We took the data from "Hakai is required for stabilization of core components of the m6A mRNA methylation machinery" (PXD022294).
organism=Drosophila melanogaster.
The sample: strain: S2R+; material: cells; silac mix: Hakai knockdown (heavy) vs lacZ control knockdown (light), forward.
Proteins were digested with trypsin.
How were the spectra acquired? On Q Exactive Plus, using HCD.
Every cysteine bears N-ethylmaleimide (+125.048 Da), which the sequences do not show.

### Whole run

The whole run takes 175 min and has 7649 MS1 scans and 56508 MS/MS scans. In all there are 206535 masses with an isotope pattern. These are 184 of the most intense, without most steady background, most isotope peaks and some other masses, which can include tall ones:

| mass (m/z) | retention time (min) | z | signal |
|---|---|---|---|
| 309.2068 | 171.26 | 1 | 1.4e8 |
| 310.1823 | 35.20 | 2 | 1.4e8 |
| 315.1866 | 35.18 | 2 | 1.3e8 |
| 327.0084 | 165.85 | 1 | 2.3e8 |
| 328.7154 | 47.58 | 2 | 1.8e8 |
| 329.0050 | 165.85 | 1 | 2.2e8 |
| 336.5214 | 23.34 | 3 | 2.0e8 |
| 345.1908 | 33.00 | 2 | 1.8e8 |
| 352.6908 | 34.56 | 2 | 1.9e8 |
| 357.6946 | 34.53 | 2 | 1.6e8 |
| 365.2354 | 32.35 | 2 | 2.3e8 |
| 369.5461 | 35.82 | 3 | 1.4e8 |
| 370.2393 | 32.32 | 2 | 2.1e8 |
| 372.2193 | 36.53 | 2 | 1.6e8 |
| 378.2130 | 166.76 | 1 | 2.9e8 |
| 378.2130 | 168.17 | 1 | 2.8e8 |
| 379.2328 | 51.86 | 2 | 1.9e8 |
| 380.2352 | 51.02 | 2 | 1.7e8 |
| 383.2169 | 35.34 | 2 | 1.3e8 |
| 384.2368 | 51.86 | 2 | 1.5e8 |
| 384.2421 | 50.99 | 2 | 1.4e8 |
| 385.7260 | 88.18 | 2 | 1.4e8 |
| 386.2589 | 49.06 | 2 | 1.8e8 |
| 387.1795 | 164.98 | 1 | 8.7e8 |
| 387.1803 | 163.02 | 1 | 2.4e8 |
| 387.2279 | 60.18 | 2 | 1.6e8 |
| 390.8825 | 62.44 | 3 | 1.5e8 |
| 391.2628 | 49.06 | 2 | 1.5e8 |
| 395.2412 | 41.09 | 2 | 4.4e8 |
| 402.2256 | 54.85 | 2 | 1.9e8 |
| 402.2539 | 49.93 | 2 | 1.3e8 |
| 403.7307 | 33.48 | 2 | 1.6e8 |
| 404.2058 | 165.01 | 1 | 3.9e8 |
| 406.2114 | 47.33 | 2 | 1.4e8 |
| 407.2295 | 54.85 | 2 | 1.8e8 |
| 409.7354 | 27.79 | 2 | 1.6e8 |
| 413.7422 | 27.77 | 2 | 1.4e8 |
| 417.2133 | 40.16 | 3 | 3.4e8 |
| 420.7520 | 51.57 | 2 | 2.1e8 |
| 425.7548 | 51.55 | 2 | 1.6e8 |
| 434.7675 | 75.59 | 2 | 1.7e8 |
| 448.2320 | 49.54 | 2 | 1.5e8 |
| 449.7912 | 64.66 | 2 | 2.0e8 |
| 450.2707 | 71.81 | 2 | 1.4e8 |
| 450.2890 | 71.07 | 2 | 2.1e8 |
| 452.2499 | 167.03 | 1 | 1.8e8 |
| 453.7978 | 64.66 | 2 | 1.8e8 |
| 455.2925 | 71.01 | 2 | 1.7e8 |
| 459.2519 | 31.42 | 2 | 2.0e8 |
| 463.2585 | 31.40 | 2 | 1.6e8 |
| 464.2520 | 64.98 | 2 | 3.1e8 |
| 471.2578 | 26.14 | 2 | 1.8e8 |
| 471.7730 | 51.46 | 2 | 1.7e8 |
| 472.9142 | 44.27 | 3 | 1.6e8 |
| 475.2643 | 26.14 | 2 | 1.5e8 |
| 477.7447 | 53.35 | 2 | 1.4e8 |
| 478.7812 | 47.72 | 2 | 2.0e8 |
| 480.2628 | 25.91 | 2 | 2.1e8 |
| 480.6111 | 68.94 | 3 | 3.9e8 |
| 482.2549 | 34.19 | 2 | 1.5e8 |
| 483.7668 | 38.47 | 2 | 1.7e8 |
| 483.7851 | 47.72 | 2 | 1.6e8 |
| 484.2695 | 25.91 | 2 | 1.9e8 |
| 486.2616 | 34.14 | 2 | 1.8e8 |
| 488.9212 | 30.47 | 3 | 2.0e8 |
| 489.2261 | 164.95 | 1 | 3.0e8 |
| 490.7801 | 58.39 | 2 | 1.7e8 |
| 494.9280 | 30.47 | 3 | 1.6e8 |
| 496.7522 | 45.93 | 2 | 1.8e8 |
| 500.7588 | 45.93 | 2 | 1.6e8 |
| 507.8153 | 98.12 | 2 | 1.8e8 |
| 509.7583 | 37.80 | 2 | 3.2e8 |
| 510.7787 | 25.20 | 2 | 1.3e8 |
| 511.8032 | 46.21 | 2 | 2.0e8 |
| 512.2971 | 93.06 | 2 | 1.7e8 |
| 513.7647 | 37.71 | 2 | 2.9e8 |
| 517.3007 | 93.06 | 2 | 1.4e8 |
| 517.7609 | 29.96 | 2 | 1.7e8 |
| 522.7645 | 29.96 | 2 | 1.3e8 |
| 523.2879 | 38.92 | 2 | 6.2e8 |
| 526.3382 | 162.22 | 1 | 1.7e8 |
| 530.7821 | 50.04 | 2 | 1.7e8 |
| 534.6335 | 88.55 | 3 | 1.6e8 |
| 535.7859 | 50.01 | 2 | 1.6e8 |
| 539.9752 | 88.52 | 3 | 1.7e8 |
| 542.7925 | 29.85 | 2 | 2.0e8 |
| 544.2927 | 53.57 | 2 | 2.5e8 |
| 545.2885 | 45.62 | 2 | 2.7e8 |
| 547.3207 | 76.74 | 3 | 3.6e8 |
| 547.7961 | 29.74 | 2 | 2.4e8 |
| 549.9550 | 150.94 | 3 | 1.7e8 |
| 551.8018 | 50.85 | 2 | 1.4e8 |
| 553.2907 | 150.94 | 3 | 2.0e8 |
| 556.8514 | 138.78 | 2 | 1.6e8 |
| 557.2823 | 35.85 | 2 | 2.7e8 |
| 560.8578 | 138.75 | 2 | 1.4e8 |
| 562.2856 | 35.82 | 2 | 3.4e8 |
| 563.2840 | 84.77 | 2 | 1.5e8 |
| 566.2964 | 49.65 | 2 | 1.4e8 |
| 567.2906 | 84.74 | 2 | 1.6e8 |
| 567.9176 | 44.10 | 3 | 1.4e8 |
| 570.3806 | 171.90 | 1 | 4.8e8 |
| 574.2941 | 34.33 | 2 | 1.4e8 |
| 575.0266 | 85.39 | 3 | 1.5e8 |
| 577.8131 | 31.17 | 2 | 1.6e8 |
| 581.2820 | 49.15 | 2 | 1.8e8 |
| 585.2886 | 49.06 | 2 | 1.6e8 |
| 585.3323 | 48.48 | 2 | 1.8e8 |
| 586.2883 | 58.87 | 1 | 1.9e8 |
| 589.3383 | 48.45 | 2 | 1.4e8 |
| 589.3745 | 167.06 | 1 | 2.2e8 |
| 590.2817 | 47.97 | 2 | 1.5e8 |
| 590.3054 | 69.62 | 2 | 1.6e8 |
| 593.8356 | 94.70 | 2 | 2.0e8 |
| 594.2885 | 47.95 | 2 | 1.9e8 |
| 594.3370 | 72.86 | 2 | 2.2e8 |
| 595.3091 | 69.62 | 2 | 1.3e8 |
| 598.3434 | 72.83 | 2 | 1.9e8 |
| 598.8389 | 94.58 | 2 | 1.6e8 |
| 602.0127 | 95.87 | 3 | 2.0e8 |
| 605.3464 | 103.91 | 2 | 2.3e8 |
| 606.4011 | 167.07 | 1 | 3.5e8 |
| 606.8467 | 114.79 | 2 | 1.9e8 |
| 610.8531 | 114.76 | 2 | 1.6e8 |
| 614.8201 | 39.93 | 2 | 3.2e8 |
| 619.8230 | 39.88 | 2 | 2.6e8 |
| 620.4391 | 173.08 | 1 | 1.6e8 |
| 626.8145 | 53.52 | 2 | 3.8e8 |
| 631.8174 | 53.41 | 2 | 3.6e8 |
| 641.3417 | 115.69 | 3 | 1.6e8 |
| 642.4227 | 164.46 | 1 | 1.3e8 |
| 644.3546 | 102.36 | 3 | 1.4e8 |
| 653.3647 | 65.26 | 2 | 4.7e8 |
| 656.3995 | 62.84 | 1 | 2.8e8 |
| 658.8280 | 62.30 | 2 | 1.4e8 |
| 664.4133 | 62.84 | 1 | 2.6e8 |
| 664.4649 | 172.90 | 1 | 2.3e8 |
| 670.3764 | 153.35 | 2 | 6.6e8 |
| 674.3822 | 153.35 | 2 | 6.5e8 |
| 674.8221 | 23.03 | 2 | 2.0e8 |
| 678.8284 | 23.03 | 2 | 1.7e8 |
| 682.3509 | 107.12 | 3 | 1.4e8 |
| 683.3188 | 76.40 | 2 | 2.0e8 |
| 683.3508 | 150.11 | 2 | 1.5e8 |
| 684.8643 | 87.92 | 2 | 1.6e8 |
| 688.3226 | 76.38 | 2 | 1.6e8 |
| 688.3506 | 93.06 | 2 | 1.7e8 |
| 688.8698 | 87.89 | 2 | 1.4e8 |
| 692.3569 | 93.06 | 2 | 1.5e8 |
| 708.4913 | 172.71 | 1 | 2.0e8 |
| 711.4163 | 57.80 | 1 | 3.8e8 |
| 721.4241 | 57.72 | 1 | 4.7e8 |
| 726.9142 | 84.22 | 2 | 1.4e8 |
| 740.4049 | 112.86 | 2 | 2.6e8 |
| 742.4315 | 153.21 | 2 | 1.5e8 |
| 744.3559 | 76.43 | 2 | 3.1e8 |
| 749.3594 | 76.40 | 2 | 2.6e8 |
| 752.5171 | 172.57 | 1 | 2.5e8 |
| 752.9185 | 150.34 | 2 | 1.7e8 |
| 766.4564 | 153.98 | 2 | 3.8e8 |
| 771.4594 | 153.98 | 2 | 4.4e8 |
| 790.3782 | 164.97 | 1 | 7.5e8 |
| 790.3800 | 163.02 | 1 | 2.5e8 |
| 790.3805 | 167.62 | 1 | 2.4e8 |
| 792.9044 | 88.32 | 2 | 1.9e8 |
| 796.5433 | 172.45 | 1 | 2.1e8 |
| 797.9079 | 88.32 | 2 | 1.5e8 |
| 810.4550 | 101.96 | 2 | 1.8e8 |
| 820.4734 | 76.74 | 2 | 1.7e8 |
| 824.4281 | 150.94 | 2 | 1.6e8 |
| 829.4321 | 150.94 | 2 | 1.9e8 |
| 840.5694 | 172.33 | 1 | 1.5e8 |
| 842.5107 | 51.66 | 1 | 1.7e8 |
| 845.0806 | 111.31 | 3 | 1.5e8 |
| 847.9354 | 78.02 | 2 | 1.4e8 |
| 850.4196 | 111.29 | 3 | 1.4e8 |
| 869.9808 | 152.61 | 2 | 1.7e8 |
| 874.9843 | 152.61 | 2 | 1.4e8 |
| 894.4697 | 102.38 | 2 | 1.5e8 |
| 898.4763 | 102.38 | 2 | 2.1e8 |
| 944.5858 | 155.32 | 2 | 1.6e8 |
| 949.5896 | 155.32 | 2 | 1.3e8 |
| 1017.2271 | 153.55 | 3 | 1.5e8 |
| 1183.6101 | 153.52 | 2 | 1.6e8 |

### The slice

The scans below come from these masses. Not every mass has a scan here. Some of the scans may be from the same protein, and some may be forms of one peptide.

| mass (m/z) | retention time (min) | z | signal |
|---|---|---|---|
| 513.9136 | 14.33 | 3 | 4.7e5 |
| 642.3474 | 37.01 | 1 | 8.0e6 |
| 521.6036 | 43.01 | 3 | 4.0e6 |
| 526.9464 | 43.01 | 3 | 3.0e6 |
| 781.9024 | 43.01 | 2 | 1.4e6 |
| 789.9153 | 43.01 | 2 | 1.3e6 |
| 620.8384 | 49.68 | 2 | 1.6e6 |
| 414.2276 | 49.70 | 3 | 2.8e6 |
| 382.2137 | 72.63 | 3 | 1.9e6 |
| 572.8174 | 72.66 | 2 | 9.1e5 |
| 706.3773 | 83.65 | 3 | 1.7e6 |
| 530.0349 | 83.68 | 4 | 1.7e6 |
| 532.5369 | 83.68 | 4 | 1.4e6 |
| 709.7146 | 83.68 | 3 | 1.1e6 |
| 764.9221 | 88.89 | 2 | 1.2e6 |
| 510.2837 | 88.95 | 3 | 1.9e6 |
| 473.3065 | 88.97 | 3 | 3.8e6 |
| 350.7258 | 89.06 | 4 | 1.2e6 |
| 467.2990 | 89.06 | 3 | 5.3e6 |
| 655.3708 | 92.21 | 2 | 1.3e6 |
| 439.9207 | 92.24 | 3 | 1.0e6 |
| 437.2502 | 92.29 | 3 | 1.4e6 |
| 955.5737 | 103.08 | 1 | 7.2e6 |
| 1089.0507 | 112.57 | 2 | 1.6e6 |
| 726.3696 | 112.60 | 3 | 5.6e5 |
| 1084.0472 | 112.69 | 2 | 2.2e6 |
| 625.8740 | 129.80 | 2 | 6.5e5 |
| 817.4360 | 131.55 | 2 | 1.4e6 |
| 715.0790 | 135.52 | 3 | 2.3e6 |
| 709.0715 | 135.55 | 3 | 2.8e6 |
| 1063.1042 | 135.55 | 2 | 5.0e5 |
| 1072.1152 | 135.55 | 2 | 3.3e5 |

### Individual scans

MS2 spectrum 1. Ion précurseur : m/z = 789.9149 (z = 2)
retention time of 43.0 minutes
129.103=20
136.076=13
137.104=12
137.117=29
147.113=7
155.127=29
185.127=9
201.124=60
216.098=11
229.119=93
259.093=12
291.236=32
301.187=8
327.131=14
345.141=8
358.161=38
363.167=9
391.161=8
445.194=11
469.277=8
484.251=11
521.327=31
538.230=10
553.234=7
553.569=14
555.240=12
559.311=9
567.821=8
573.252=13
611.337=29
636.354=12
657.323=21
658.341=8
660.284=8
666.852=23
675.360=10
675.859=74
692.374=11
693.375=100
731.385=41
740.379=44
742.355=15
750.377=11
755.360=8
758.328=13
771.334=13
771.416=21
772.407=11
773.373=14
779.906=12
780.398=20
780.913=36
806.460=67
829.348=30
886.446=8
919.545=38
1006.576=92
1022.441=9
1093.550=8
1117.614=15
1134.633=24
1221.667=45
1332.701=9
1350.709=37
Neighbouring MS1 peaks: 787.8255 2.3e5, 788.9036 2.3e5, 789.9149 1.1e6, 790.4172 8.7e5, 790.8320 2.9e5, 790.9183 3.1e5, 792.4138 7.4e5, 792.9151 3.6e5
Peptide matches:
* VEESQSLLGDTEK(+8)K(+8) (confidence 99%)
Ion assignments:
155.13: y1+ +K(+8)
291.24: y2+ +K(+8)
521.33: y4+ +TE
636.35: y5+ +D
693.38: y6+ +G
806.46: y7+ +L
919.55: y8+ +L
1006.58: y9+ +S
1134.63: y10+ +Q
567.82: y10++
1221.67: y11+ +S
611.34: y11++
1350.71: y12+ +E
675.86: y12++
740.38: y13++ +E
229.12: b2+ +VE
358.16: b3+ +E
445.19: b4+ +S
573.25: b5+ +Q
660.28: b6+ +S
773.37: b7+ +L
886.45: b8+ +L
137.12: y1-H2O+
675.36: y6-H2O+
1117.61: y10-NH3+
559.31: y10-NH3++
1332.70: y12-H2O+
666.85: y12-H2O++
555.24: b5-H2O+
755.36: b7-H2O+
201.12: a2+
780.91: p-H2O++
216.10: internal-SQ
259.09: internal-EE
327.13: internal-ESQ-H2O
345.14: internal-ESQ

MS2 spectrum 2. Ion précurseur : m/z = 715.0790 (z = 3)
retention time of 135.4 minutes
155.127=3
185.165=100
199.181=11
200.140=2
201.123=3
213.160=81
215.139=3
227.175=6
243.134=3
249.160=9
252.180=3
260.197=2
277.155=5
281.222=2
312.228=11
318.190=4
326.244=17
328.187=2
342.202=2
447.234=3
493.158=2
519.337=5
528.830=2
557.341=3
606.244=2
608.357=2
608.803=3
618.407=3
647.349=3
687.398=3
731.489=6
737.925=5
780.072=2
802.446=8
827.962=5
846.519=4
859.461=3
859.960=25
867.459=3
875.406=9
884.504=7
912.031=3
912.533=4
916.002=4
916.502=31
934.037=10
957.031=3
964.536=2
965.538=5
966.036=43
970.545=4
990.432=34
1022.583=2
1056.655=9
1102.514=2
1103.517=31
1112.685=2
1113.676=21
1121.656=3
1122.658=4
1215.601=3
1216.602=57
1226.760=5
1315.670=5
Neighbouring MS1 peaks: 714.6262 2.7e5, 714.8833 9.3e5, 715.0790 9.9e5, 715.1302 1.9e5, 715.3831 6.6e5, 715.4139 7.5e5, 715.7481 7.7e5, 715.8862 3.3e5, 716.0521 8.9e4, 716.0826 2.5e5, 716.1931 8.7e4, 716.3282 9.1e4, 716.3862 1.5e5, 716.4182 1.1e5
Peptide matches:
* VIVLDETM(ox)IGPLDLVTR(+10)PK(+8) (confidence 99%)
Ion assignments:
155.13: y1+ +K(+8)
252.18: y2+ +P
519.34: y4+ +TR(+10)
618.41: y5+ +V
731.49: y6+ +L
846.52: y7+ +D
1056.66: y9+ +PL
528.83: y9++
1113.68: y10+ +G
557.34: y10++
1226.76: y11+ +I
687.40: y12++ +M(ox)
737.93: y13++ +T
802.45: y14++ +E
859.96: y15++ +D
916.50: y16++ +L
966.04: y17++ +V
1022.58: y18++ +I
213.16: b2+ +VI
312.23: b3+ +V
827.96: y15-CH4SO++
884.50: y16-CH4SO++
934.04: y17-CH4SO++
957.03: y17-H2O++
185.17: a2+
201.12: internal-VT
326.24: internal-IVL
328.19: internal-VLD
342.20: internal-LDL
493.16: internal-DETM(ox)

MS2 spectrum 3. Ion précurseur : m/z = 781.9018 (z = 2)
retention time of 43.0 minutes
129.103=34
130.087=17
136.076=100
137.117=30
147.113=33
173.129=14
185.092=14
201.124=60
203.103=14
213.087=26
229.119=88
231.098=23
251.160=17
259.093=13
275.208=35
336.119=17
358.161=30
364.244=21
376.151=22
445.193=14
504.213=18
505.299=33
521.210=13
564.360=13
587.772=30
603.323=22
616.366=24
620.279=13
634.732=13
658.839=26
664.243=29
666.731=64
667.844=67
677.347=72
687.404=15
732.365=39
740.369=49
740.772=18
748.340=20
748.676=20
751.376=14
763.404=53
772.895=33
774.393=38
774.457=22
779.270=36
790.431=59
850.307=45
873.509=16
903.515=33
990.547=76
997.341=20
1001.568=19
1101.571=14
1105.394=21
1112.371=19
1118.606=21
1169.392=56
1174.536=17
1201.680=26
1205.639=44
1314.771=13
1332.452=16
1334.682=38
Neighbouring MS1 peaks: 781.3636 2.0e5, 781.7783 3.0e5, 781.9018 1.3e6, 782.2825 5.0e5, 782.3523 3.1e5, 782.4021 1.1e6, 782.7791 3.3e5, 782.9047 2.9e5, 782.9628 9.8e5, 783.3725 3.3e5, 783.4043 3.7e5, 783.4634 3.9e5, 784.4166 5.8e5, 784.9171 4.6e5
Against scan 1, the neutral mass is about 16.03 Da lighter. Recurring here: scan 1's b2+, b3+ and b4+. Shifted by that mass: that scan's y2+ to 275.21, y4+ to 505.30, y6+ to 677.35, y7+ to 790.43, y8+ to 903.52.
Peptide matches:
* VEESQSLLGDTEKK (confidence 99%)
Ion assignments:
147.11: y1+ +K
275.21: y2+ +K
505.30: y4+ +TE
677.35: y6+ +GD
790.43: y7+ +L
903.52: y8+ +L
990.55: y9+ +S
1118.61: y10+ +Q
1205.64: y11+ +S
603.32: y11++
1334.68: y12+ +E
667.84: y12++
732.37: y13++ +E
229.12: b2+ +VE
358.16: b3+ +E
445.19: b4+ +S
129.10: y1-H2O+
130.09: y1-NH3+
1101.57: y10-NH3+
658.84: y12-H2O++
201.12: a2+
772.90: p-H2O++
203.10: internal-TE-CO
213.09: internal-TE-H2O
231.10: internal-TE
259.09: internal-EE

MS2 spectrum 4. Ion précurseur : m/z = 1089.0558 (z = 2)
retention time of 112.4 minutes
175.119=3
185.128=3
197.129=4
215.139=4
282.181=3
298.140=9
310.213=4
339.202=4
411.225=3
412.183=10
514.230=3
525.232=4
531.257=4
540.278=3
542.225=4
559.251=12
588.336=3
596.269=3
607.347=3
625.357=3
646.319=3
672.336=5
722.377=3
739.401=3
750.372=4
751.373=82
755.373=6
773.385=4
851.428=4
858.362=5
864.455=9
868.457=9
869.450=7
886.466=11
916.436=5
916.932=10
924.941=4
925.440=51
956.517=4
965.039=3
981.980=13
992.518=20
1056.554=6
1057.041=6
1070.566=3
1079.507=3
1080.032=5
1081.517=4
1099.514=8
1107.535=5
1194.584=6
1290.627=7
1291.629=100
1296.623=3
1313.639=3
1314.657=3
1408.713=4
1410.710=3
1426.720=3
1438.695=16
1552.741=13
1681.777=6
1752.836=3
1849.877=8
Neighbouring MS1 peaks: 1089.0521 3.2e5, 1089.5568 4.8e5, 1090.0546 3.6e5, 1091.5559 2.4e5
Peptide matches:
* LTLPAENFPSDGALPGGGGSGPR(+10) (confidence 90%)
Ion assignments:
185.13: y1+ +R(+10)
282.18: y2+ +P
339.20: y3+ +G
540.28: y6+ +GGS
751.37: y9+ +PGG
864.46: y10+ +L
992.52: y12+ +GA
1107.54: y13+ +D
1194.58: y14+ +S
1291.63: y15+ +P
646.32: y15++
1438.70: y16+ +F
1552.74: y17+ +N
1681.78: y18+ +E
1752.84: y19+ +A
1849.88: y20+ +P
925.44: y20++
981.98: y21++ +L
215.14: b2+ +LT
625.36: b6+
739.40: b7+ +N
886.47: b8+ +F
1313.64: b13+
1426.72: b14+ +L
916.44: y20-H2O++
916.93: y20-NH3++
197.13: b2-H2O+
310.21: b3-H2O+
607.35: b6-H2O+
722.38: b7-NH3+
868.46: b8-H2O+
869.45: b8-NH3+
1296.62: b13-NH3+
1408.71: b14-H2O+
298.14: internal-PAE
411.23: internal-LPAE
412.18: internal-PAEN
559.25: internal-PAENF

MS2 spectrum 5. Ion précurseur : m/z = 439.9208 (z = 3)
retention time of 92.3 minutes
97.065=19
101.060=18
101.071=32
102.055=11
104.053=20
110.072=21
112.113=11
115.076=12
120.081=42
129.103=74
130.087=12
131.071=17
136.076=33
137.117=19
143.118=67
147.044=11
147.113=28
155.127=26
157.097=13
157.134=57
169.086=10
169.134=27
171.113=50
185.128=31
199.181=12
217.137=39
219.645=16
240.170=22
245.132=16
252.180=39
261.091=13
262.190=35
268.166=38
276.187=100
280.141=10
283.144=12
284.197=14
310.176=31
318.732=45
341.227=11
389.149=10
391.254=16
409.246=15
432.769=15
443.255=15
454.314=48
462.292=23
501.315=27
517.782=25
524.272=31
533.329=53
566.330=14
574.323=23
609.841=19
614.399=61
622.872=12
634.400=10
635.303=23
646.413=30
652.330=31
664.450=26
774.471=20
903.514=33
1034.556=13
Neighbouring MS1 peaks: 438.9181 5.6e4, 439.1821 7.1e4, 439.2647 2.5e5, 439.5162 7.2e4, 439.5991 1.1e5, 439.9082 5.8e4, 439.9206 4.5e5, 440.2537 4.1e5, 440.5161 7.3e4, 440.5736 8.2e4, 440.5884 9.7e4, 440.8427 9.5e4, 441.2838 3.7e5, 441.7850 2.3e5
Peptide matches:
* VALMEQLAAHVK(+8) (confidence 99%)
Ion assignments:
155.13: y1+ +K(+8)
391.25: y3+ +HV
462.29: y4+ +A
533.33: y5+ +A
646.41: y6+ +L
774.47: y7+ +Q
903.51: y8+ +E
1034.56: y9+ +M
517.78: y9++
574.32: y10++ +L
609.84: y11++ +A
171.11: b2+ +VA
284.20: b3+ +L
137.12: y1-H2O+
443.26: y8-H2O++
524.27: b10-NH3++
143.12: a2+
280.14: internal-AAH
389.15: internal-MEQ
101.07: imm Q
102.06: imm E
104.05: imm M
110.07: imm H

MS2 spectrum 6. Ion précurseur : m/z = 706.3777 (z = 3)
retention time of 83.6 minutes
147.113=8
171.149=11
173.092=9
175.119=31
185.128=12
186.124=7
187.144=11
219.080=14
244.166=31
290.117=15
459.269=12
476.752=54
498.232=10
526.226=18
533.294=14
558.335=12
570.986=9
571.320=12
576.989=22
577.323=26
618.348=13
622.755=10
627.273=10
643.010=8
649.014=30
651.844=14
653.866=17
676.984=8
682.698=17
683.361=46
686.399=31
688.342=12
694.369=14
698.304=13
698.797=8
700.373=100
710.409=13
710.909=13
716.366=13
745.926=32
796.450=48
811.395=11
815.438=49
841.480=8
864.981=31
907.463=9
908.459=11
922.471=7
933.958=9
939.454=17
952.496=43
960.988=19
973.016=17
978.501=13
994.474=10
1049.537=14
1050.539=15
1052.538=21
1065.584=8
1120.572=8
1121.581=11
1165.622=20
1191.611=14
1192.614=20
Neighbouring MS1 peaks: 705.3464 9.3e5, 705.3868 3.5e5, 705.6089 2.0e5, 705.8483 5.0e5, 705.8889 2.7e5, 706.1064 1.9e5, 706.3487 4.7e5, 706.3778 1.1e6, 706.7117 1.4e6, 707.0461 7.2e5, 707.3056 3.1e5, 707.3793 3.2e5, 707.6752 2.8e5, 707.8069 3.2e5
Peptide matches:
* ATSEHTAIAGLLHEQVNAVR (confidence 99%)
Ion assignments:
175.12: y1+ +R
459.27: y4+ +NAV
558.34: y5+ +V
686.40: y6+ +Q
815.44: y7+ +E
952.50: y8+ +H
476.75: y8++
1065.58: y9+ +L
533.29: y9++
618.35: y11++ +GL
653.87: y12++ +A
710.41: y13++ +I
745.93: y14++ +A
796.45: y15++ +T
864.98: y16++ +H
973.02: y18++ +SE
649.01: y18+++
682.70: y19+++ +T
173.09: b2+ +AT
526.23: b5+ +SEH
627.27: b6+ +T
698.30: b7+ +A
811.40: b8+ +I
939.45: b10+ +AG
1052.54: b11+ +L
1165.62: b12+ +L
651.84: b13++ +H
716.37: b14++ +E
922.47: b18++
498.23: a5+
700.37: p-H2O+++
185.13: internal-AI
710.91: y13++ iso1

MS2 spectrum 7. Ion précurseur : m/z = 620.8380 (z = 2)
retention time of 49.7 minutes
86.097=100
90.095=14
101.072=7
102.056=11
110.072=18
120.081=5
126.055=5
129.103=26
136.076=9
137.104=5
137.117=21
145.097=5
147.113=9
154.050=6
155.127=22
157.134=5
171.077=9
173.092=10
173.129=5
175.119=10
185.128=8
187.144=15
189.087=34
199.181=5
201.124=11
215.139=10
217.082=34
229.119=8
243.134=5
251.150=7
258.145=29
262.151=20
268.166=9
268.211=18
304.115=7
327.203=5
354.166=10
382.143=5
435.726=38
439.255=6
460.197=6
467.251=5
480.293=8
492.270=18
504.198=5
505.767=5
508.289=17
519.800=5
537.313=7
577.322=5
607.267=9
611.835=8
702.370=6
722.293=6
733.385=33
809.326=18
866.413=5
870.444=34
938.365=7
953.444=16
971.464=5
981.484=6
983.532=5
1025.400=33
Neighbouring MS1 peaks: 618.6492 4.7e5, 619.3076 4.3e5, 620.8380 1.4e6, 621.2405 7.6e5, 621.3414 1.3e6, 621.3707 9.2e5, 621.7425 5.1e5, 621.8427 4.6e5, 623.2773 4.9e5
Peptide matches:
* SGLLHLQTESR (confidence 99%)
Ion assignments:
175.12: y1+ +R
262.15: y2+ +S
733.39: y6+
870.44: y7+ +H
435.73: y7++
983.53: y8+ +L
492.27: y8++
577.32: y10++ +GL
258.15: b3+ +SGL
508.29: b5+ +LH
480.29: a5+
611.84: p-H2O++
86.10: imm L/I
101.07: imm Q
102.06: imm E
110.07: imm H

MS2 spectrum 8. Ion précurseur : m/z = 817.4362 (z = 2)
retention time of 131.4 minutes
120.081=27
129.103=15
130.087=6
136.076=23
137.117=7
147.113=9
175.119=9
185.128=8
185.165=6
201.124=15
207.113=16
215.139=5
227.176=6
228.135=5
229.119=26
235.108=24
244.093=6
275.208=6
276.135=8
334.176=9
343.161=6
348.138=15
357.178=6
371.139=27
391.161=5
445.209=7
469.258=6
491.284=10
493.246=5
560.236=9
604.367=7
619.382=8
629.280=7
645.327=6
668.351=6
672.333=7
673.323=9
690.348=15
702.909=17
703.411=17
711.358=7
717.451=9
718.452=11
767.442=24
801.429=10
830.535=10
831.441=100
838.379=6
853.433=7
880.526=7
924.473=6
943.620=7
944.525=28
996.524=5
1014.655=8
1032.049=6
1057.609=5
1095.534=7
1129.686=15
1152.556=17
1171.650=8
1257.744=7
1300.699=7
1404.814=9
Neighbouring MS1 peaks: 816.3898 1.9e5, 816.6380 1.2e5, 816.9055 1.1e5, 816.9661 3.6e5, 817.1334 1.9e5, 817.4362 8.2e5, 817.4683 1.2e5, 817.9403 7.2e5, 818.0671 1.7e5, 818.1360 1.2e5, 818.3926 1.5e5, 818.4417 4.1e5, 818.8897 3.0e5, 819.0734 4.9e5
Peptide matches:
* SFVENLLPQLM(ox)AQK (confidence 99%)
Ion assignments:
147.11: y1+ +K
493.25: y4+ +M(ox)AQ
831.44: y7+ +PQL
944.53: y8+ +L
1057.61: y9+ +L
1171.65: y10+ +N
1300.70: y11+ +E
235.11: b2+ +SF
334.18: b3+ +V
690.35: b6+ +ENL
129.10: y1-H2O+
130.09: y1-NH3+
767.44: y7-CH4SO+
880.53: y8-CH4SO+
445.21: b4-H2O+
560.24: b5-NH3+
672.33: b6-H2O+
673.32: b6-NH3+
207.11: a2+
343.16: internal-VEN
357.18: internal-ENL
120.08: imm F
Probable co-eluting peptide: VEFQDALLLLSEKK/2 at m/z 816.97, with b2+ 229.12, y2+ 275.21, y4+ 491.28, y5+ 604.37, y6+ 717.45, y7+ 830.54, y8+ 943.62, y9+ 1014.66, y10+ 1129.69, y11+ 1257.74, y12+ 1404.81

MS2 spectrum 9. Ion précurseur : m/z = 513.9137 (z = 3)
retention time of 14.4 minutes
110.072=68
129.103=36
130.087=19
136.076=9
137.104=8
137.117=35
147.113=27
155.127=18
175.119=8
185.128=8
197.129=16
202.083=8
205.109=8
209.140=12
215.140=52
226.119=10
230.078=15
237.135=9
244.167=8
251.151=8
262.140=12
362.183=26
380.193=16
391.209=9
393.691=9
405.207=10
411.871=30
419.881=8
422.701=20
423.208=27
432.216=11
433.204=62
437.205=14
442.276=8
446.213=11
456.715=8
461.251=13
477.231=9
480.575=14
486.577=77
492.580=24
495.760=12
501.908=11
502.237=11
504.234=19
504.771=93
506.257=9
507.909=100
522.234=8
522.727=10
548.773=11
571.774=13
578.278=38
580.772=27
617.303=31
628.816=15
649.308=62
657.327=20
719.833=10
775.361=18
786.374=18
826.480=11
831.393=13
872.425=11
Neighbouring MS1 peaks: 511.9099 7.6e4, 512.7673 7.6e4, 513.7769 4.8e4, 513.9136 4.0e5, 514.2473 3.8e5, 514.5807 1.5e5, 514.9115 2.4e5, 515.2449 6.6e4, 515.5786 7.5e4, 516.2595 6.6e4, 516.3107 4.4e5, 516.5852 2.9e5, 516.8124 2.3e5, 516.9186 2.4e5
Peptide matches:
* EIHVQM(ox)HATSQDK (confidence 99%)
Ion assignments:
147.11: y1+ +K
262.14: y2+ +D
477.23: y4+ +SQ
578.28: y5+ +T
786.37: y7+ +HA
393.69: y7++
580.77: y10++ +VQM(ox)
433.20: y11+++ +H
380.19: b3+ +EIH
446.21: b7++
129.10: y1-H2O+
130.09: y1-NH3+
522.23: y9-H2O++
522.73: y9-NH3++
548.77: y10-CH4SO++
362.18: b3-H2O+
461.25: b4-H2O+
437.21: b7-H2O++
215.14: a2+
492.58: p-CH4SO+++
507.91: p-H2O+++
209.14: internal-HV-CO
237.14: internal-HV
251.15: internal-IH
110.07: imm H

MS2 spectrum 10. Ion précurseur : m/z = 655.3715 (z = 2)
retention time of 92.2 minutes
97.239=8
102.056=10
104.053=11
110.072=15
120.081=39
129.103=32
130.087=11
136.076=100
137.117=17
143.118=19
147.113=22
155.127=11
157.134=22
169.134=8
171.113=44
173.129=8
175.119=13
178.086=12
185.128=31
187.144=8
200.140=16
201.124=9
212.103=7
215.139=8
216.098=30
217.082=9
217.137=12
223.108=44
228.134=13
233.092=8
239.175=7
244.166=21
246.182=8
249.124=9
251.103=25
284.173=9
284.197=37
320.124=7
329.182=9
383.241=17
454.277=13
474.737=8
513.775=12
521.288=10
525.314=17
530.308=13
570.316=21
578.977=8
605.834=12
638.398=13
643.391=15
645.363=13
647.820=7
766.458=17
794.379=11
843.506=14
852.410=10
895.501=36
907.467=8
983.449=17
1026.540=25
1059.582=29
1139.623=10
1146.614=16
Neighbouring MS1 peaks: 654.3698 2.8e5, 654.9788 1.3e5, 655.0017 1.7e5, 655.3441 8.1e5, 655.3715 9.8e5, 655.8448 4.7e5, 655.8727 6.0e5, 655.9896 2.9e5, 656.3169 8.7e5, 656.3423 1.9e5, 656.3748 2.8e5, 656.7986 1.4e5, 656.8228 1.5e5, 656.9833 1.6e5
Against scan 5, this peptide measures about 8.01 Da lighter. Recurring here: that scan's b2+ and b3+. Moved by the same mass: that scan's y1+ to 147.11, y3+ to 383.24, y4+ to 454.28, y5+ to 525.31, y6+ to 638.40.
Peptide matches:
* VALMEQLAAHVK (confidence 99%)
Ion assignments:
147.11: y1+ +K
246.18: y2+ +V
383.24: y3+ +H
454.28: y4+ +A
525.31: y5+ +A
638.40: y6+ +L
766.46: y7+ +Q
895.50: y8+ +E
1026.54: y9+ +M
513.78: y9++
1139.62: y10+ +L
570.32: y10++
605.83: y11++ +A
171.11: b2+ +VA
284.20: b3+ +L
129.10: y1-H2O+
130.09: y1-NH3+
143.12: a2+
102.06: imm E
104.05: imm M
110.07: imm H

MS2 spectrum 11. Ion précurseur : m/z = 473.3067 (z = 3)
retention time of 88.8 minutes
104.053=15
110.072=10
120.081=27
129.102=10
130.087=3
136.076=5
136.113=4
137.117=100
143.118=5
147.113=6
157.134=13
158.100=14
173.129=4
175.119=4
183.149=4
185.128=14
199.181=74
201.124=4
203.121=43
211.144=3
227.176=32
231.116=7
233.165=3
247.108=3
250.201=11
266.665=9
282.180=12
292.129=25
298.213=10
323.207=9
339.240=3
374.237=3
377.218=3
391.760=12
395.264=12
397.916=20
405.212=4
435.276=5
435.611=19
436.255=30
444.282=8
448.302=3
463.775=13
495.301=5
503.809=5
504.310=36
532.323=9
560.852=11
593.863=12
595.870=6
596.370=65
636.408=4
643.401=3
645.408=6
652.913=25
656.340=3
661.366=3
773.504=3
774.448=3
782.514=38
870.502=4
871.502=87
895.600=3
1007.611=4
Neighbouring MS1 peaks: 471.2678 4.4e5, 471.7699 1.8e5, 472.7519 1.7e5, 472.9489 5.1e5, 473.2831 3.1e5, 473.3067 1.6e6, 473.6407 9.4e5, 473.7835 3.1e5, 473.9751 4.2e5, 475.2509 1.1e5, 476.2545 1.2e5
Peptide matches:
* LLALK(+8)PELHLPR(+10) (confidence 99%)
Ion assignments:
185.13: y1+ +R(+10)
282.18: y2+ +P
395.26: y3+ +L
532.32: y4+ +H
266.67: y4++
645.41: y5+ +L
323.21: y5++
774.45: y6+ +E
871.50: y7+ +P
436.26: y7++
1007.61: y8+ +K(+8)
504.31: y8++
560.85: y9++ +L
374.24: y9+++
596.37: y10++ +A
397.92: y10+++
652.91: y11++ +L
435.61: y11+++
227.18: b2+ +LL
298.21: b3+ +A
773.50: b7+
495.30: y8-H2O++
503.81: b9-NH3++
199.18: a2+
183.15: internal-LP-CO
211.14: internal-LP
250.20: internal-LK(+8)
110.07: imm H

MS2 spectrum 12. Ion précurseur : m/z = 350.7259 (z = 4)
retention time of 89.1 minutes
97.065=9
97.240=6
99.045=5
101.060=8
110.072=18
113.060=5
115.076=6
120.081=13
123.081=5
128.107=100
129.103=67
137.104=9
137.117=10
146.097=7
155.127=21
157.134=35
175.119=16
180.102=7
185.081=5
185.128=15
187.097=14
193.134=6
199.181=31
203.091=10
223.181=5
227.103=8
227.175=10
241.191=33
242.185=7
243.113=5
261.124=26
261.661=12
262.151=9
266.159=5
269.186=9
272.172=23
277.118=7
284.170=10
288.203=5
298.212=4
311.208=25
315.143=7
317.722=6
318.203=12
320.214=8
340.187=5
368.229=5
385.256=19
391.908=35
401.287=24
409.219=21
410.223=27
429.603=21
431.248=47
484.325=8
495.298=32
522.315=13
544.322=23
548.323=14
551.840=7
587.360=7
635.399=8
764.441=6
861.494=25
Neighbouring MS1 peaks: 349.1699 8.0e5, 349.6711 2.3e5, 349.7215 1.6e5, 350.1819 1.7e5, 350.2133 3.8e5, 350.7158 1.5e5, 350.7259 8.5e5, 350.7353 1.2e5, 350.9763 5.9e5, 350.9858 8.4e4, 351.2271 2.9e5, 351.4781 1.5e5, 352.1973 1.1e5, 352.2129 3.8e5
Compared with scan 11, this peptide measures about 18.02 Da lighter. The peaks in common include scan 11's b2+ and b3+. Shifted by that mass, divided by the ion's charge: that scan's y8++ to 495.30, y9++ to 551.84, y9+++ to 368.23, y10++ to 587.36, y10+++ to 391.91.
Peptide matches:
* LLALKPELHLPR (confidence 99%)
Ion assignments:
175.12: y1+ +R
272.17: y2+ +P
385.26: y3+ +L
193.13: y3++
522.32: y4+ +H
261.66: y4++
635.40: y5+ +L
318.20: y5++
764.44: y6+ +E
861.49: y7+ +P
431.25: y7++
495.30: y8++ +K
551.84: y9++ +L
368.23: y9+++
587.36: y10++ +A
391.91: y10+++
429.60: y11+++ +L
227.18: b2+ +LL
298.21: b3+ +A
199.18: a2+
340.19: internal-PEL
110.07: imm H

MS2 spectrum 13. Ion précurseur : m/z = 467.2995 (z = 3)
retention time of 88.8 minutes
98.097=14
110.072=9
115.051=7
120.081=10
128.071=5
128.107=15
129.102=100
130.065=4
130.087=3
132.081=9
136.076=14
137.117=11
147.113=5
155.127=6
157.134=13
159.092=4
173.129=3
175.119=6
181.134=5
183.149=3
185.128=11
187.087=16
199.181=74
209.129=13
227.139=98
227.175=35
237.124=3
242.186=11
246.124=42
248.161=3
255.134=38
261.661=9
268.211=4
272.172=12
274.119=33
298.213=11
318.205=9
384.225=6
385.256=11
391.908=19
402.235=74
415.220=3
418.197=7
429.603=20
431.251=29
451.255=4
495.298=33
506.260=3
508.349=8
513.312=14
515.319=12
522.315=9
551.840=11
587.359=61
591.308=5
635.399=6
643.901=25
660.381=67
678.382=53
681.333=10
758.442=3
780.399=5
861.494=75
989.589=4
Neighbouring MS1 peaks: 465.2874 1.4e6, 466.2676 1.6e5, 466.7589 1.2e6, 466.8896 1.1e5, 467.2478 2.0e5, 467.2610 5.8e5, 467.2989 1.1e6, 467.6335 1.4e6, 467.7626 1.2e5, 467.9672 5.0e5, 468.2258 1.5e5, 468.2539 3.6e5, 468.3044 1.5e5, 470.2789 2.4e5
The same neutral mass as scan 12, at another charge and at about the same time. The peaks in common include that scan's y5++, y7+, y7++, y8++, y9++, y10++, y10+++ and y11+++.
Peptide matches:
* LLALKPELHLPR (confidence 99%)
Ion assignments:
175.12: y1+ +R
272.17: y2+ +P
385.26: y3+ +L
522.32: y4+ +H
261.66: y4++
635.40: y5+ +L
318.21: y5++
861.49: y7+ +PE
431.25: y7++
989.59: y8+ +K
495.30: y8++
551.84: y9++ +L
587.36: y10++ +A
391.91: y10+++
643.90: y11++ +L
429.60: y11+++
227.18: b2+ +LL
298.21: b3+ +A
199.18: a2+
110.07: imm H

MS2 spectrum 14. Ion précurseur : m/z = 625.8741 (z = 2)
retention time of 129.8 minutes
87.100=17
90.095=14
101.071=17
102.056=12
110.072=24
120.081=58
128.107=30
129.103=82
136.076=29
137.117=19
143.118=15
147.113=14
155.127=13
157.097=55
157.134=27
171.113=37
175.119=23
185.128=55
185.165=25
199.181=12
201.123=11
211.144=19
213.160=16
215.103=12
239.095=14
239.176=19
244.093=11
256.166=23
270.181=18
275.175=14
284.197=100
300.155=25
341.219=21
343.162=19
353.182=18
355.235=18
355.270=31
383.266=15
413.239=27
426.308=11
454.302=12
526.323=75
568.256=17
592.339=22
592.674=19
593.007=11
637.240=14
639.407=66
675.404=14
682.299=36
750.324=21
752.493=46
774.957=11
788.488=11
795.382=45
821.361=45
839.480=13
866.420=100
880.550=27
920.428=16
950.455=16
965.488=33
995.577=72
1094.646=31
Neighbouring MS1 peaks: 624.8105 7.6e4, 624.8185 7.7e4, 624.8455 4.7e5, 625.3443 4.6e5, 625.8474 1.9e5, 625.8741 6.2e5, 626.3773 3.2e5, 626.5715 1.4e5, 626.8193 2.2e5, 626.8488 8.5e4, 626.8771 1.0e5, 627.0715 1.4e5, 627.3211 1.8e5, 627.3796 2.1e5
Peptide matches:
* GVVDQLILLDR(+10) (confidence 99%)
Ion assignments:
185.13: y1+ +R(+10)
300.16: y2+ +D
413.24: y3+ +L
526.32: y4+ +L
639.41: y5+ +I
752.49: y6+ +L
880.55: y7+ +Q
995.58: y8+ +D
1094.65: y9+ +V
157.10: b2+ +GV
256.17: b3+ +V
353.18: b4-H2O+
129.10: a2+
343.16: internal-VDQ
355.24: internal-QLI
101.07: imm Q

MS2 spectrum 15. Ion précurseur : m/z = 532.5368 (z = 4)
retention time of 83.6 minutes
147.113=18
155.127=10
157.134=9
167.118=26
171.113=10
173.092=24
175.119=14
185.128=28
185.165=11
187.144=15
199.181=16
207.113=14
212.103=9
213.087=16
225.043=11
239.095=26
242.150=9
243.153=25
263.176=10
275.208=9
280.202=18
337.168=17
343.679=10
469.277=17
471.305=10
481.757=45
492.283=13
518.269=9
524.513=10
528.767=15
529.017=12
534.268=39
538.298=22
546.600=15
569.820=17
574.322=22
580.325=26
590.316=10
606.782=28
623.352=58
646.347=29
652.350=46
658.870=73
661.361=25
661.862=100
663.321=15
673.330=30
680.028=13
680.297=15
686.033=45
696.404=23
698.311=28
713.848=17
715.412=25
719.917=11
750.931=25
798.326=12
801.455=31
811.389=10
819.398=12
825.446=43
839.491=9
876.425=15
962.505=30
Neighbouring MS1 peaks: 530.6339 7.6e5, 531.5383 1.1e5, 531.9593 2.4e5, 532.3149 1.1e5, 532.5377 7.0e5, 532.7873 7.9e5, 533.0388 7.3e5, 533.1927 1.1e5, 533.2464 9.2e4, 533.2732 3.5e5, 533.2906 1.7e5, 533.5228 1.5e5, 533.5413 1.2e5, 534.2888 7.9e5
Compared with scan 6, the neutral mass is about 10.01 Da heavier. Shared peaks include that scan's b2+, b7+ and b8+. Shifted by that mass: that scan's y1+ to 185.13, y4+ to 469.28, y6+ to 696.40, y7+ to 825.45, y8+ to 962.51.
Peptide matches:
* ATSEHTAIAGLLHEQVNAVR(+10) (confidence 99%)
Ion assignments:
185.13: y1+ +R(+10)
469.28: y4+ +NAV
696.40: y6+ +QV
825.45: y7+ +E
962.51: y8+ +H
481.76: y8++
538.30: y9++ +L
623.35: y11++ +GL
658.87: y12++ +A
715.41: y13++ +I
750.93: y14++ +A
801.46: y15++ +T
580.33: y16+++ +H
652.35: y18+++ +SE
686.03: y19+++ +T
173.09: b2+ +AT
698.31: b7+
811.39: b8+ +I
167.12: y1-H2O+
680.30: b7-H2O+
171.11: internal-GL
242.15: internal-IAG

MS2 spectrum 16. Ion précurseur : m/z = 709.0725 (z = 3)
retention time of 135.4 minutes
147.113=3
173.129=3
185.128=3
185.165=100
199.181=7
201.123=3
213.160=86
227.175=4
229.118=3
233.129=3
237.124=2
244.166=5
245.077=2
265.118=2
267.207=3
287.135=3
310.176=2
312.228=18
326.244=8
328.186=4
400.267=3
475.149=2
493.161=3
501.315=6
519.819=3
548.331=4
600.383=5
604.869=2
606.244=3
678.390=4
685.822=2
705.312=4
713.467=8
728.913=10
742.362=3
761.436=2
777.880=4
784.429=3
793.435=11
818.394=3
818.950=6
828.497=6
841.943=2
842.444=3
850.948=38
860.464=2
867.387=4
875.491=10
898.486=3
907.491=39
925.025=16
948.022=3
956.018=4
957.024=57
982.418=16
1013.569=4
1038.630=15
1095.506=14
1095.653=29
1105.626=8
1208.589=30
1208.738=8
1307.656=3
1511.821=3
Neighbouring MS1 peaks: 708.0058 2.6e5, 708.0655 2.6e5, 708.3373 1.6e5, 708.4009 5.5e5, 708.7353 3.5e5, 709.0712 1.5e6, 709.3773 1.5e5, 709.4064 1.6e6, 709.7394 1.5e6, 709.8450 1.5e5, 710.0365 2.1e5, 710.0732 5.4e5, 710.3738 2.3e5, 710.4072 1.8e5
Against scan 2, this peptide measures about 18.02 Da lighter. Shared peaks include that scan's b2+ and b3+. Moved by the same mass: scan 2's y4+ to 501.32, y5+ to 600.38, y6+ to 713.47, y7+ to 828.50, y9+ to 1038.63.
Peptide matches:
* VIVLDETM(ox)IGPLDLVTRPK (confidence 99%)
Ion assignments:
147.11: y1+ +K
244.17: y2+ +P
400.27: y3+ +R
501.32: y4+ +T
600.38: y5+ +V
713.47: y6+ +L
828.50: y7+ +D
1038.63: y9+ +PL
519.82: y9++
1095.65: y10+ +G
548.33: y10++
1208.74: y11+ +I
604.87: y11++
678.39: y12++ +M(ox)
728.91: y13++ +T
793.44: y14++ +E
850.95: y15++ +D
907.49: y16++ +L
957.02: y17++ +V
1013.57: y18++ +I
213.16: b2+ +VI
312.23: b3+ +V
761.44: y14-CH4SO++
784.43: y14-H2O++
818.95: y15-CH4SO++
841.94: y15-H2O++
875.49: y16-CH4SO++
898.49: y16-H2O++
925.03: y17-CH4SO++
948.02: y17-H2O++
185.17: a2+
173.13: internal-VT-CO
201.12: internal-VT
229.12: internal-LD
245.08: internal-DE
326.24: internal-IVL
328.19: internal-VLD
493.16: internal-DETM(ox)
842.44: y15-H2O++ iso1

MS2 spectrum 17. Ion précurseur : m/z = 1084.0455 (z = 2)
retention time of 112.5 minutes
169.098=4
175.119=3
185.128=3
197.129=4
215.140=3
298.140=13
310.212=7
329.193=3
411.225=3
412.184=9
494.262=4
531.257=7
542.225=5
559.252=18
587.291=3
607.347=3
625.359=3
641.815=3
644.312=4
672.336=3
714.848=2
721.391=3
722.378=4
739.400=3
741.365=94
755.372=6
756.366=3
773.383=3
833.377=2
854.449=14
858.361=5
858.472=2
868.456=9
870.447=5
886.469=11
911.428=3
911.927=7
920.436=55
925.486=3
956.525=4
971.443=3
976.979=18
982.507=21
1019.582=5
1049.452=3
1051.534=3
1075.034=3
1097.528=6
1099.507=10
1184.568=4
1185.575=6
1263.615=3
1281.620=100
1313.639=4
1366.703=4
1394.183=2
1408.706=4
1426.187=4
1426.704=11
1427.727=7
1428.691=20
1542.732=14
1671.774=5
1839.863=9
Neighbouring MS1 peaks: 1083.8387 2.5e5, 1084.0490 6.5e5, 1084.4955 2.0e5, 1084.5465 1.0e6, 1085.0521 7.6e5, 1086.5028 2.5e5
Compared with scan 4, this peptide measures about 10.02 Da lighter. Shared peaks include scan 4's b2+, b6+, b7+, b8+ and b13+. Shifted by that mass: scan 4's y9+ to 741.37, y10+ to 854.45, y12+ to 982.51, y13+ to 1097.53, y14+ to 1184.57.
Peptide matches:
* LTLPAENFPSDGALPGGGGSGPR (confidence 99%)
Ion assignments:
175.12: y1+ +R
329.19: y3+ +GP
587.29: y7+
644.31: y8+ +G
741.37: y9+ +P
854.45: y10+ +L
925.49: y11+ +A
982.51: y12+ +G
1097.53: y13+ +D
1184.57: y14+ +S
1281.62: y15+ +P
1428.69: y16+ +F
714.85: y16++
1542.73: y17+ +N
1671.77: y18+ +E
1839.86: y20+ +PA
920.44: y20++
976.98: y21++ +L
215.14: b2+ +LT
625.36: b6+
739.40: b7+ +N
886.47: b8+ +F
1185.58: b11+ +PSD
1313.64: b13+ +GA
1263.62: y15-H2O+
911.43: y20-H2O++
911.93: y20-NH3++
197.13: b2-H2O+
310.21: b3-H2O+
607.35: b6-H2O+
721.39: b7-H2O+
722.38: b7-NH3+
868.46: b8-H2O+
1408.71: b14-H2O+
858.47: a8+
1075.03: p-H2O++
169.10: internal-PA
185.13: internal-AL
298.14: internal-PAE
411.23: internal-LPAE
412.18: internal-PAEN
559.25: internal-PAENF

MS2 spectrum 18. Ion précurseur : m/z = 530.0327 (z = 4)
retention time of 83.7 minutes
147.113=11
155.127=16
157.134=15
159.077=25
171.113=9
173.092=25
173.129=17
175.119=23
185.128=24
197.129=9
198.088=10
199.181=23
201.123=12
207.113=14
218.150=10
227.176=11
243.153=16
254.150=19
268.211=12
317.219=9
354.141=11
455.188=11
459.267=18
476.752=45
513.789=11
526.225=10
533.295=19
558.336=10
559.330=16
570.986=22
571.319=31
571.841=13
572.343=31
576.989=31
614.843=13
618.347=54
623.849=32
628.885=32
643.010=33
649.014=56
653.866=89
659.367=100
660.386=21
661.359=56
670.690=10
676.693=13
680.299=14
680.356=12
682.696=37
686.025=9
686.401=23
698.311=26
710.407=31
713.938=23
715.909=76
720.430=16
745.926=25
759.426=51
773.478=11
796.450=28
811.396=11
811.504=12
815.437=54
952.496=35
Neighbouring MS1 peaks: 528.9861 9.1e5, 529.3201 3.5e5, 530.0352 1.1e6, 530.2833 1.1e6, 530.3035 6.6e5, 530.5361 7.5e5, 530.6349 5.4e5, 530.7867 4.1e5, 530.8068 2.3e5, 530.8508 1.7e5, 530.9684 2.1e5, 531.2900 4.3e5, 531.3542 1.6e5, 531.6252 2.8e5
The same neutral mass as scan 6, in a different charge state and at about the same time. Recurring here: scan 6's y9++, y11++, y12++, y13++, y14++, y15++, y18+++ and y19+++.
Peptide matches:
* ATSEHTAIAGLLHEQVNAVR (confidence 99%)
Ion assignments:
175.12: y1+ +R
459.27: y4+ +NAV
558.34: y5+ +V
686.40: y6+ +Q
815.44: y7+ +E
952.50: y8+ +H
476.75: y8++
533.30: y9++ +L
618.35: y11++ +GL
653.87: y12++ +A
710.41: y13++ +I
745.93: y14++ +A
796.45: y15++ +T
576.99: y16+++ +H
649.01: y18+++ +SE
682.70: y19+++ +T
173.09: b2+ +AT
526.23: b5+ +SEH
698.31: b7+ +TA
811.40: b8+ +I
680.30: b7-H2O+
157.13: internal-AI-CO
171.11: internal-GL
185.13: internal-AI
199.18: internal-LL-CO
227.18: internal-LL
354.14: internal-SEH
455.19: internal-TSEH

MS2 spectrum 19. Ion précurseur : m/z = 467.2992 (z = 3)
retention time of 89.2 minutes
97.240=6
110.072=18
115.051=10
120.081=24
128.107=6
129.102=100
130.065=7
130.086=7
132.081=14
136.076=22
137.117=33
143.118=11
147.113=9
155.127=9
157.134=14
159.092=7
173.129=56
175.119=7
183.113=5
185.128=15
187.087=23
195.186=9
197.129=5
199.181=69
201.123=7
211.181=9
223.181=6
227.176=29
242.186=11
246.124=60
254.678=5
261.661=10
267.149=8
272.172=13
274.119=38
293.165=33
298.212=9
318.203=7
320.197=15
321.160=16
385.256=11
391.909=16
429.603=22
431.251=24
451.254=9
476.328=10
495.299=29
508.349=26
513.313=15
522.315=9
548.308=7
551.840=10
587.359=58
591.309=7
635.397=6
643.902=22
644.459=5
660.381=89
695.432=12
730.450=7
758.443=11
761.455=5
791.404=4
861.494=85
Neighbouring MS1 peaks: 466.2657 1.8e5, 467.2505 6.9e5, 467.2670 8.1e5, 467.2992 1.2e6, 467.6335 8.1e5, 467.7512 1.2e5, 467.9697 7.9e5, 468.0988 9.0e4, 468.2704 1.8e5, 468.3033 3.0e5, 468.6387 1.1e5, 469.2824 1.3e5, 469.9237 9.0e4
Same precursor as scan 13 and at about the same time. The peaks in common include that scan's y7+, y7++, y8++, y9++, y10++, y10+++, y11++ and y11+++.
Peptide matches:
* LLALKPELHLPR (confidence 99%)
Ion assignments:
175.12: y1+ +R
272.17: y2+ +P
385.26: y3+ +L
522.32: y4+ +H
261.66: y4++
635.40: y5+ +L
318.20: y5++
861.49: y7+ +PE
431.25: y7++
495.30: y8++ +K
551.84: y9++ +L
587.36: y10++ +A
391.91: y10+++
643.90: y11++ +L
429.60: y11+++
227.18: b2+ +LL
298.21: b3+ +A
199.18: a2+
110.07: imm H

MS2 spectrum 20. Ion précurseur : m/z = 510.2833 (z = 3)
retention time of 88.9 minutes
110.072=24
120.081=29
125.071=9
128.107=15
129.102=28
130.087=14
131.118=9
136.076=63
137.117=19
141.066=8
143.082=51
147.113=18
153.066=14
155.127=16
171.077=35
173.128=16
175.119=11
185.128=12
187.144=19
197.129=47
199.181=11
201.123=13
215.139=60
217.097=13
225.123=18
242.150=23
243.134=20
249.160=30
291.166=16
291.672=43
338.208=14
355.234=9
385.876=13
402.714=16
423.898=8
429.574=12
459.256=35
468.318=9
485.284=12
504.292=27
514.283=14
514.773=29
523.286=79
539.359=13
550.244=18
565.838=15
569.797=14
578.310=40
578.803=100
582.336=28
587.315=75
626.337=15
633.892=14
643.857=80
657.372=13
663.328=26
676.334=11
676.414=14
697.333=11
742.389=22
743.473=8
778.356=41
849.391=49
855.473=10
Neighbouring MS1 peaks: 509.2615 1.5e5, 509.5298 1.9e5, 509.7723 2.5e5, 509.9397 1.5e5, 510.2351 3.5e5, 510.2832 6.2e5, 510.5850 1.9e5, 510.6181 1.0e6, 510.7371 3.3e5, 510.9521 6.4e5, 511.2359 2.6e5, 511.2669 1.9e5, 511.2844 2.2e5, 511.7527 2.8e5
Peptide matches:
* ELLQQLDRIEGSK (confidence 99%)
Ion assignments:
147.11: y1+ +K
291.17: y3+ +GS
402.71: y7++
459.26: y8++ +L
523.29: y9++ +Q
587.32: y10++ +Q
643.86: y11++ +L
429.57: y11+++
243.13: b2+ +EL
129.10: y1-H2O+
130.09: y1-NH3+
514.28: y9-H2O++
514.77: y9-NH3++
578.31: y10-H2O++
578.80: y10-NH3++
225.12: b2-H2O+
338.21: b3-H2O+
215.14: a2+
355.23: internal-LLQ

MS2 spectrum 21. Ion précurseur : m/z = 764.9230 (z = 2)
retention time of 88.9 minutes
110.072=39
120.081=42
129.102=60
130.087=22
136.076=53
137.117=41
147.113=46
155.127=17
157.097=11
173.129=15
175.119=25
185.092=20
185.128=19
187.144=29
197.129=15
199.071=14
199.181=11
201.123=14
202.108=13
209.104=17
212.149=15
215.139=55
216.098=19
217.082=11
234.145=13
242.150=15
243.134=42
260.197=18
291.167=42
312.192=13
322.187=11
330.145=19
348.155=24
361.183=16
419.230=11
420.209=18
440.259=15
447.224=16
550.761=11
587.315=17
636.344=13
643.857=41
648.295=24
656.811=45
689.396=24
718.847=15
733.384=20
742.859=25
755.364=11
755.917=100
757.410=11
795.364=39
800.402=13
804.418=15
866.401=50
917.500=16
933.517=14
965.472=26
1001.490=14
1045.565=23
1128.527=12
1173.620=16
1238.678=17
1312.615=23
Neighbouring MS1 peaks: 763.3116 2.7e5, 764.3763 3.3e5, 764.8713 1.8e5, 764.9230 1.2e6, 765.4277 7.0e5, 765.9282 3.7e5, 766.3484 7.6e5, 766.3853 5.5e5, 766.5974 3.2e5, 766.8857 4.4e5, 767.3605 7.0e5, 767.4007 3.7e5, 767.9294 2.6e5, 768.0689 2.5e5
The same neutral mass as scan 20, in a different charge state and at about the same time. The peaks in common include scan 20's b2+, y1+, y3+, y10++ and y11++.
Peptide matches:
* ELLQQLDRIEGSK (confidence 99%)
Ion assignments:
147.11: y1+ +K
234.15: y2+ +S
291.17: y3+ +G
420.21: y4+ +E
689.40: y6+ +RI
804.42: y7+ +D
917.50: y8+ +L
1045.57: y9+ +Q
1173.62: y10+ +Q
587.32: y10++
643.86: y11++ +L
243.13: b2+ +EL
1238.68: b10+
129.10: y1-H2O+
130.09: y1-NH3+
215.14: a2+
755.92: p-H2O++

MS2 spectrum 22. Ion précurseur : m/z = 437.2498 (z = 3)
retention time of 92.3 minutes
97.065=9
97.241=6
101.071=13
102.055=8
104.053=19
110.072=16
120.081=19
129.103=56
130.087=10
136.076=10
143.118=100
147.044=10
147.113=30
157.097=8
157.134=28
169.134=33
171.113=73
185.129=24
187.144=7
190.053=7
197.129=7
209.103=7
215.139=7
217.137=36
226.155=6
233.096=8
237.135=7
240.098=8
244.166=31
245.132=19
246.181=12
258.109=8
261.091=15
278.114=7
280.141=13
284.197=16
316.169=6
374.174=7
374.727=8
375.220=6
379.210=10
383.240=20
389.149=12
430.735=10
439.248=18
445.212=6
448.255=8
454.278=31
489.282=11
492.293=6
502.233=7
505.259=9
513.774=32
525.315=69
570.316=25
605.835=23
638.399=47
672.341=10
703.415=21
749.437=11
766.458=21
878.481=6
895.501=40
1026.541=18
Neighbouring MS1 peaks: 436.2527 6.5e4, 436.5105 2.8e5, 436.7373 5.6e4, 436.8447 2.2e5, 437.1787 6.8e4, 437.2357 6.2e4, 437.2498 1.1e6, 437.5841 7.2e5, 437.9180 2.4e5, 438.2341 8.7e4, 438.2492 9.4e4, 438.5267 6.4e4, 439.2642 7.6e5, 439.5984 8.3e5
The same neutral mass as scan 10, in a different charge state and at about the same time. Recurring here: that scan's y5+, y6+, y7+, y8+, y9+, y9++, y10++ and y11++.
Peptide matches:
* VALMEQLAAHVK (confidence 99%)
Ion assignments:
147.11: y1+ +K
246.18: y2+ +V
383.24: y3+ +H
454.28: y4+ +A
525.32: y5+ +A
638.40: y6+ +L
766.46: y7+ +Q
895.50: y8+ +E
448.26: y8++
1026.54: y9+ +M
513.77: y9++
570.32: y10++ +L
605.84: y11++ +A
171.11: b2+ +VA
284.20: b3+ +L
672.34: b6+ +MEQ
129.10: y1-H2O+
130.09: y1-NH3+
749.44: y7-NH3+
375.22: y7-NH3++
878.48: y8-NH3+
439.25: y8-H2O++
505.26: y9-NH3++
143.12: a2+
157.13: internal-AL-CO
185.13: internal-AL
209.10: internal-AH
217.14: internal-LM-CO
233.10: internal-ME-CO
237.14: internal-HV
240.10: internal-EQ-H2O
245.13: internal-LM
258.11: internal-EQ
261.09: internal-ME
280.14: internal-AAH
316.17: internal-ALM
374.17: internal-LME
379.21: internal-AAHV
389.15: internal-MEQ
445.21: internal-ALME
502.23: internal-LMEQ
101.07: imm Q
102.06: imm E
104.05: imm M
110.07: imm H

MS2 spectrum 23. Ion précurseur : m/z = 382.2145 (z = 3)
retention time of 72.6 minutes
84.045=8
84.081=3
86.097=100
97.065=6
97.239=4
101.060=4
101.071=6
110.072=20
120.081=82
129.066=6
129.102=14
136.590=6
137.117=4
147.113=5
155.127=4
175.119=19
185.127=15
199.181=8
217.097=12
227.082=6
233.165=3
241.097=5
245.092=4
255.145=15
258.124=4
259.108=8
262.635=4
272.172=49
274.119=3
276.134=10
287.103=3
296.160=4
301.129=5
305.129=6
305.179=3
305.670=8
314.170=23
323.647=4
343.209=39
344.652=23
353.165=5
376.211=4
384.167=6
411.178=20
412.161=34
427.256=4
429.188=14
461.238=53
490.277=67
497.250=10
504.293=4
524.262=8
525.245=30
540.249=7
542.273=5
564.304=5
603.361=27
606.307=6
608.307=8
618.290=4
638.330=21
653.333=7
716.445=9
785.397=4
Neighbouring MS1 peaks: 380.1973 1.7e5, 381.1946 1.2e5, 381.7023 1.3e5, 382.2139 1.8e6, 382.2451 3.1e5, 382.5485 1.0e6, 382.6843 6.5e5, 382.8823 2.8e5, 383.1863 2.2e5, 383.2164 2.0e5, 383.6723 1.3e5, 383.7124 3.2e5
Peptide matches:
* QYHILFAPR (confidence 99%)
Ion assignments:
175.12: y1+ +R
272.17: y2+ +P
136.59: y2++
343.21: y3+ +A
490.28: y4+ +F
603.36: y5+ +L
716.45: y6+ +I
427.26: y7++ +H
429.19: b3+ +QYH
542.27: b4+ +I
255.15: y2-NH3+
274.12: b2-H2O+
411.18: b3-H2O+
412.16: b3-NH3+
524.26: b4-H2O+
525.25: b4-NH3+
262.64: b4-H2O++
638.33: b5-NH3+
785.40: b6-NH3+
101.07: a1+
376.21: p-H2O+++
301.13: internal-YH
84.05: imm Q-NH3
86.10: imm L/I
110.07: imm H
120.08: imm F

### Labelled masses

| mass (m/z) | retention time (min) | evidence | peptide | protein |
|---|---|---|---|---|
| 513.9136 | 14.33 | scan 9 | EIHVQM(ox)HATSQDK | car |
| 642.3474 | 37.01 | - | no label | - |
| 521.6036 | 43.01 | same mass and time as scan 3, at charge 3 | VEESQSLLGDTEKK | car |
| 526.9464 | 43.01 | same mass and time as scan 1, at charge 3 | VEESQSLLGDTEK(+8)K(+8) | car |
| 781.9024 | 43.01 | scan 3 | VEESQSLLGDTEKK | car |
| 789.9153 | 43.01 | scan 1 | VEESQSLLGDTEK(+8)K(+8) | car |
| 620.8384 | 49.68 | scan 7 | SGLLHLQTESR | car |
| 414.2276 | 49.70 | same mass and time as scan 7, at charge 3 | SGLLHLQTESR | car |
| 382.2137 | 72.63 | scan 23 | QYHILFAPR | car |
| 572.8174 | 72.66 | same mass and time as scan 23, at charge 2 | QYHILFAPR | car |
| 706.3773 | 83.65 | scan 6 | ATSEHTAIAGLLHEQVNAVR | car |
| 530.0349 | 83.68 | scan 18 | ATSEHTAIAGLLHEQVNAVR | car |
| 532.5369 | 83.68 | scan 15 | ATSEHTAIAGLLHEQVNAVR(+10) | car |
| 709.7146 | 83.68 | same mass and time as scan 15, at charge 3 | ATSEHTAIAGLLHEQVNAVR(+10) | car |
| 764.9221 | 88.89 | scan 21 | ELLQQLDRIEGSK | car |
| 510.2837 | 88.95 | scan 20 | ELLQQLDRIEGSK | car |
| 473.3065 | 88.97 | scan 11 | LLALK(+8)PELHLPR(+10) | car |
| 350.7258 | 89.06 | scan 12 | LLALKPELHLPR | car |
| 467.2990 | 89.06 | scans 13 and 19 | LLALKPELHLPR | car |
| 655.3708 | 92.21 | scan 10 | VALMEQLAAHVK | car |
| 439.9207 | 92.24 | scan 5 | VALMEQLAAHVK(+8) | car |
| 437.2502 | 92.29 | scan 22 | VALMEQLAAHVK | car |
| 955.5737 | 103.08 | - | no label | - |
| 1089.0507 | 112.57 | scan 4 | LTLPAENFPSDGALPGGGGSGPR(+10) | car |
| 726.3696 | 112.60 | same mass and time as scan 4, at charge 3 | LTLPAENFPSDGALPGGGGSGPR(+10) | car |
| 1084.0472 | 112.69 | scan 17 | LTLPAENFPSDGALPGGGGSGPR | car |
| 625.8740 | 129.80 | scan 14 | GVVDQLILLDR(+10) | car |
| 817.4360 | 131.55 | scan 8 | SFVENLLPQLM(ox)AQK | car |
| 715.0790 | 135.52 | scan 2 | VIVLDETM(ox)IGPLDLVTR(+10)PK(+8) | car |
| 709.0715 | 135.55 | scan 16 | VIVLDETM(ox)IGPLDLVTRPK | car |
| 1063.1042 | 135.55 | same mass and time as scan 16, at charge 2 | VIVLDETM(ox)IGPLDLVTRPK | car |
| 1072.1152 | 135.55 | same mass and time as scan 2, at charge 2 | VIVLDETM(ox)IGPLDLVTR(+10)PK(+8) | car |

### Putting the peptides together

- Scans 1, 2, 3, 4, 5, 6, 7, 8, 9, 10, 11, 12, 13, 14, 15, 16, 17, 18, 19, 20, 21, 22 and 23: 12 peptides of Vacuolar protein sorting-associated protein 33A (car, Q9Y1I2). These scans cover residues 24-55, 64-75, 88-99, 109-117, 223-233, 262-298, 330-342, 349-362, 364-383 and 464-474 of its 617 residues.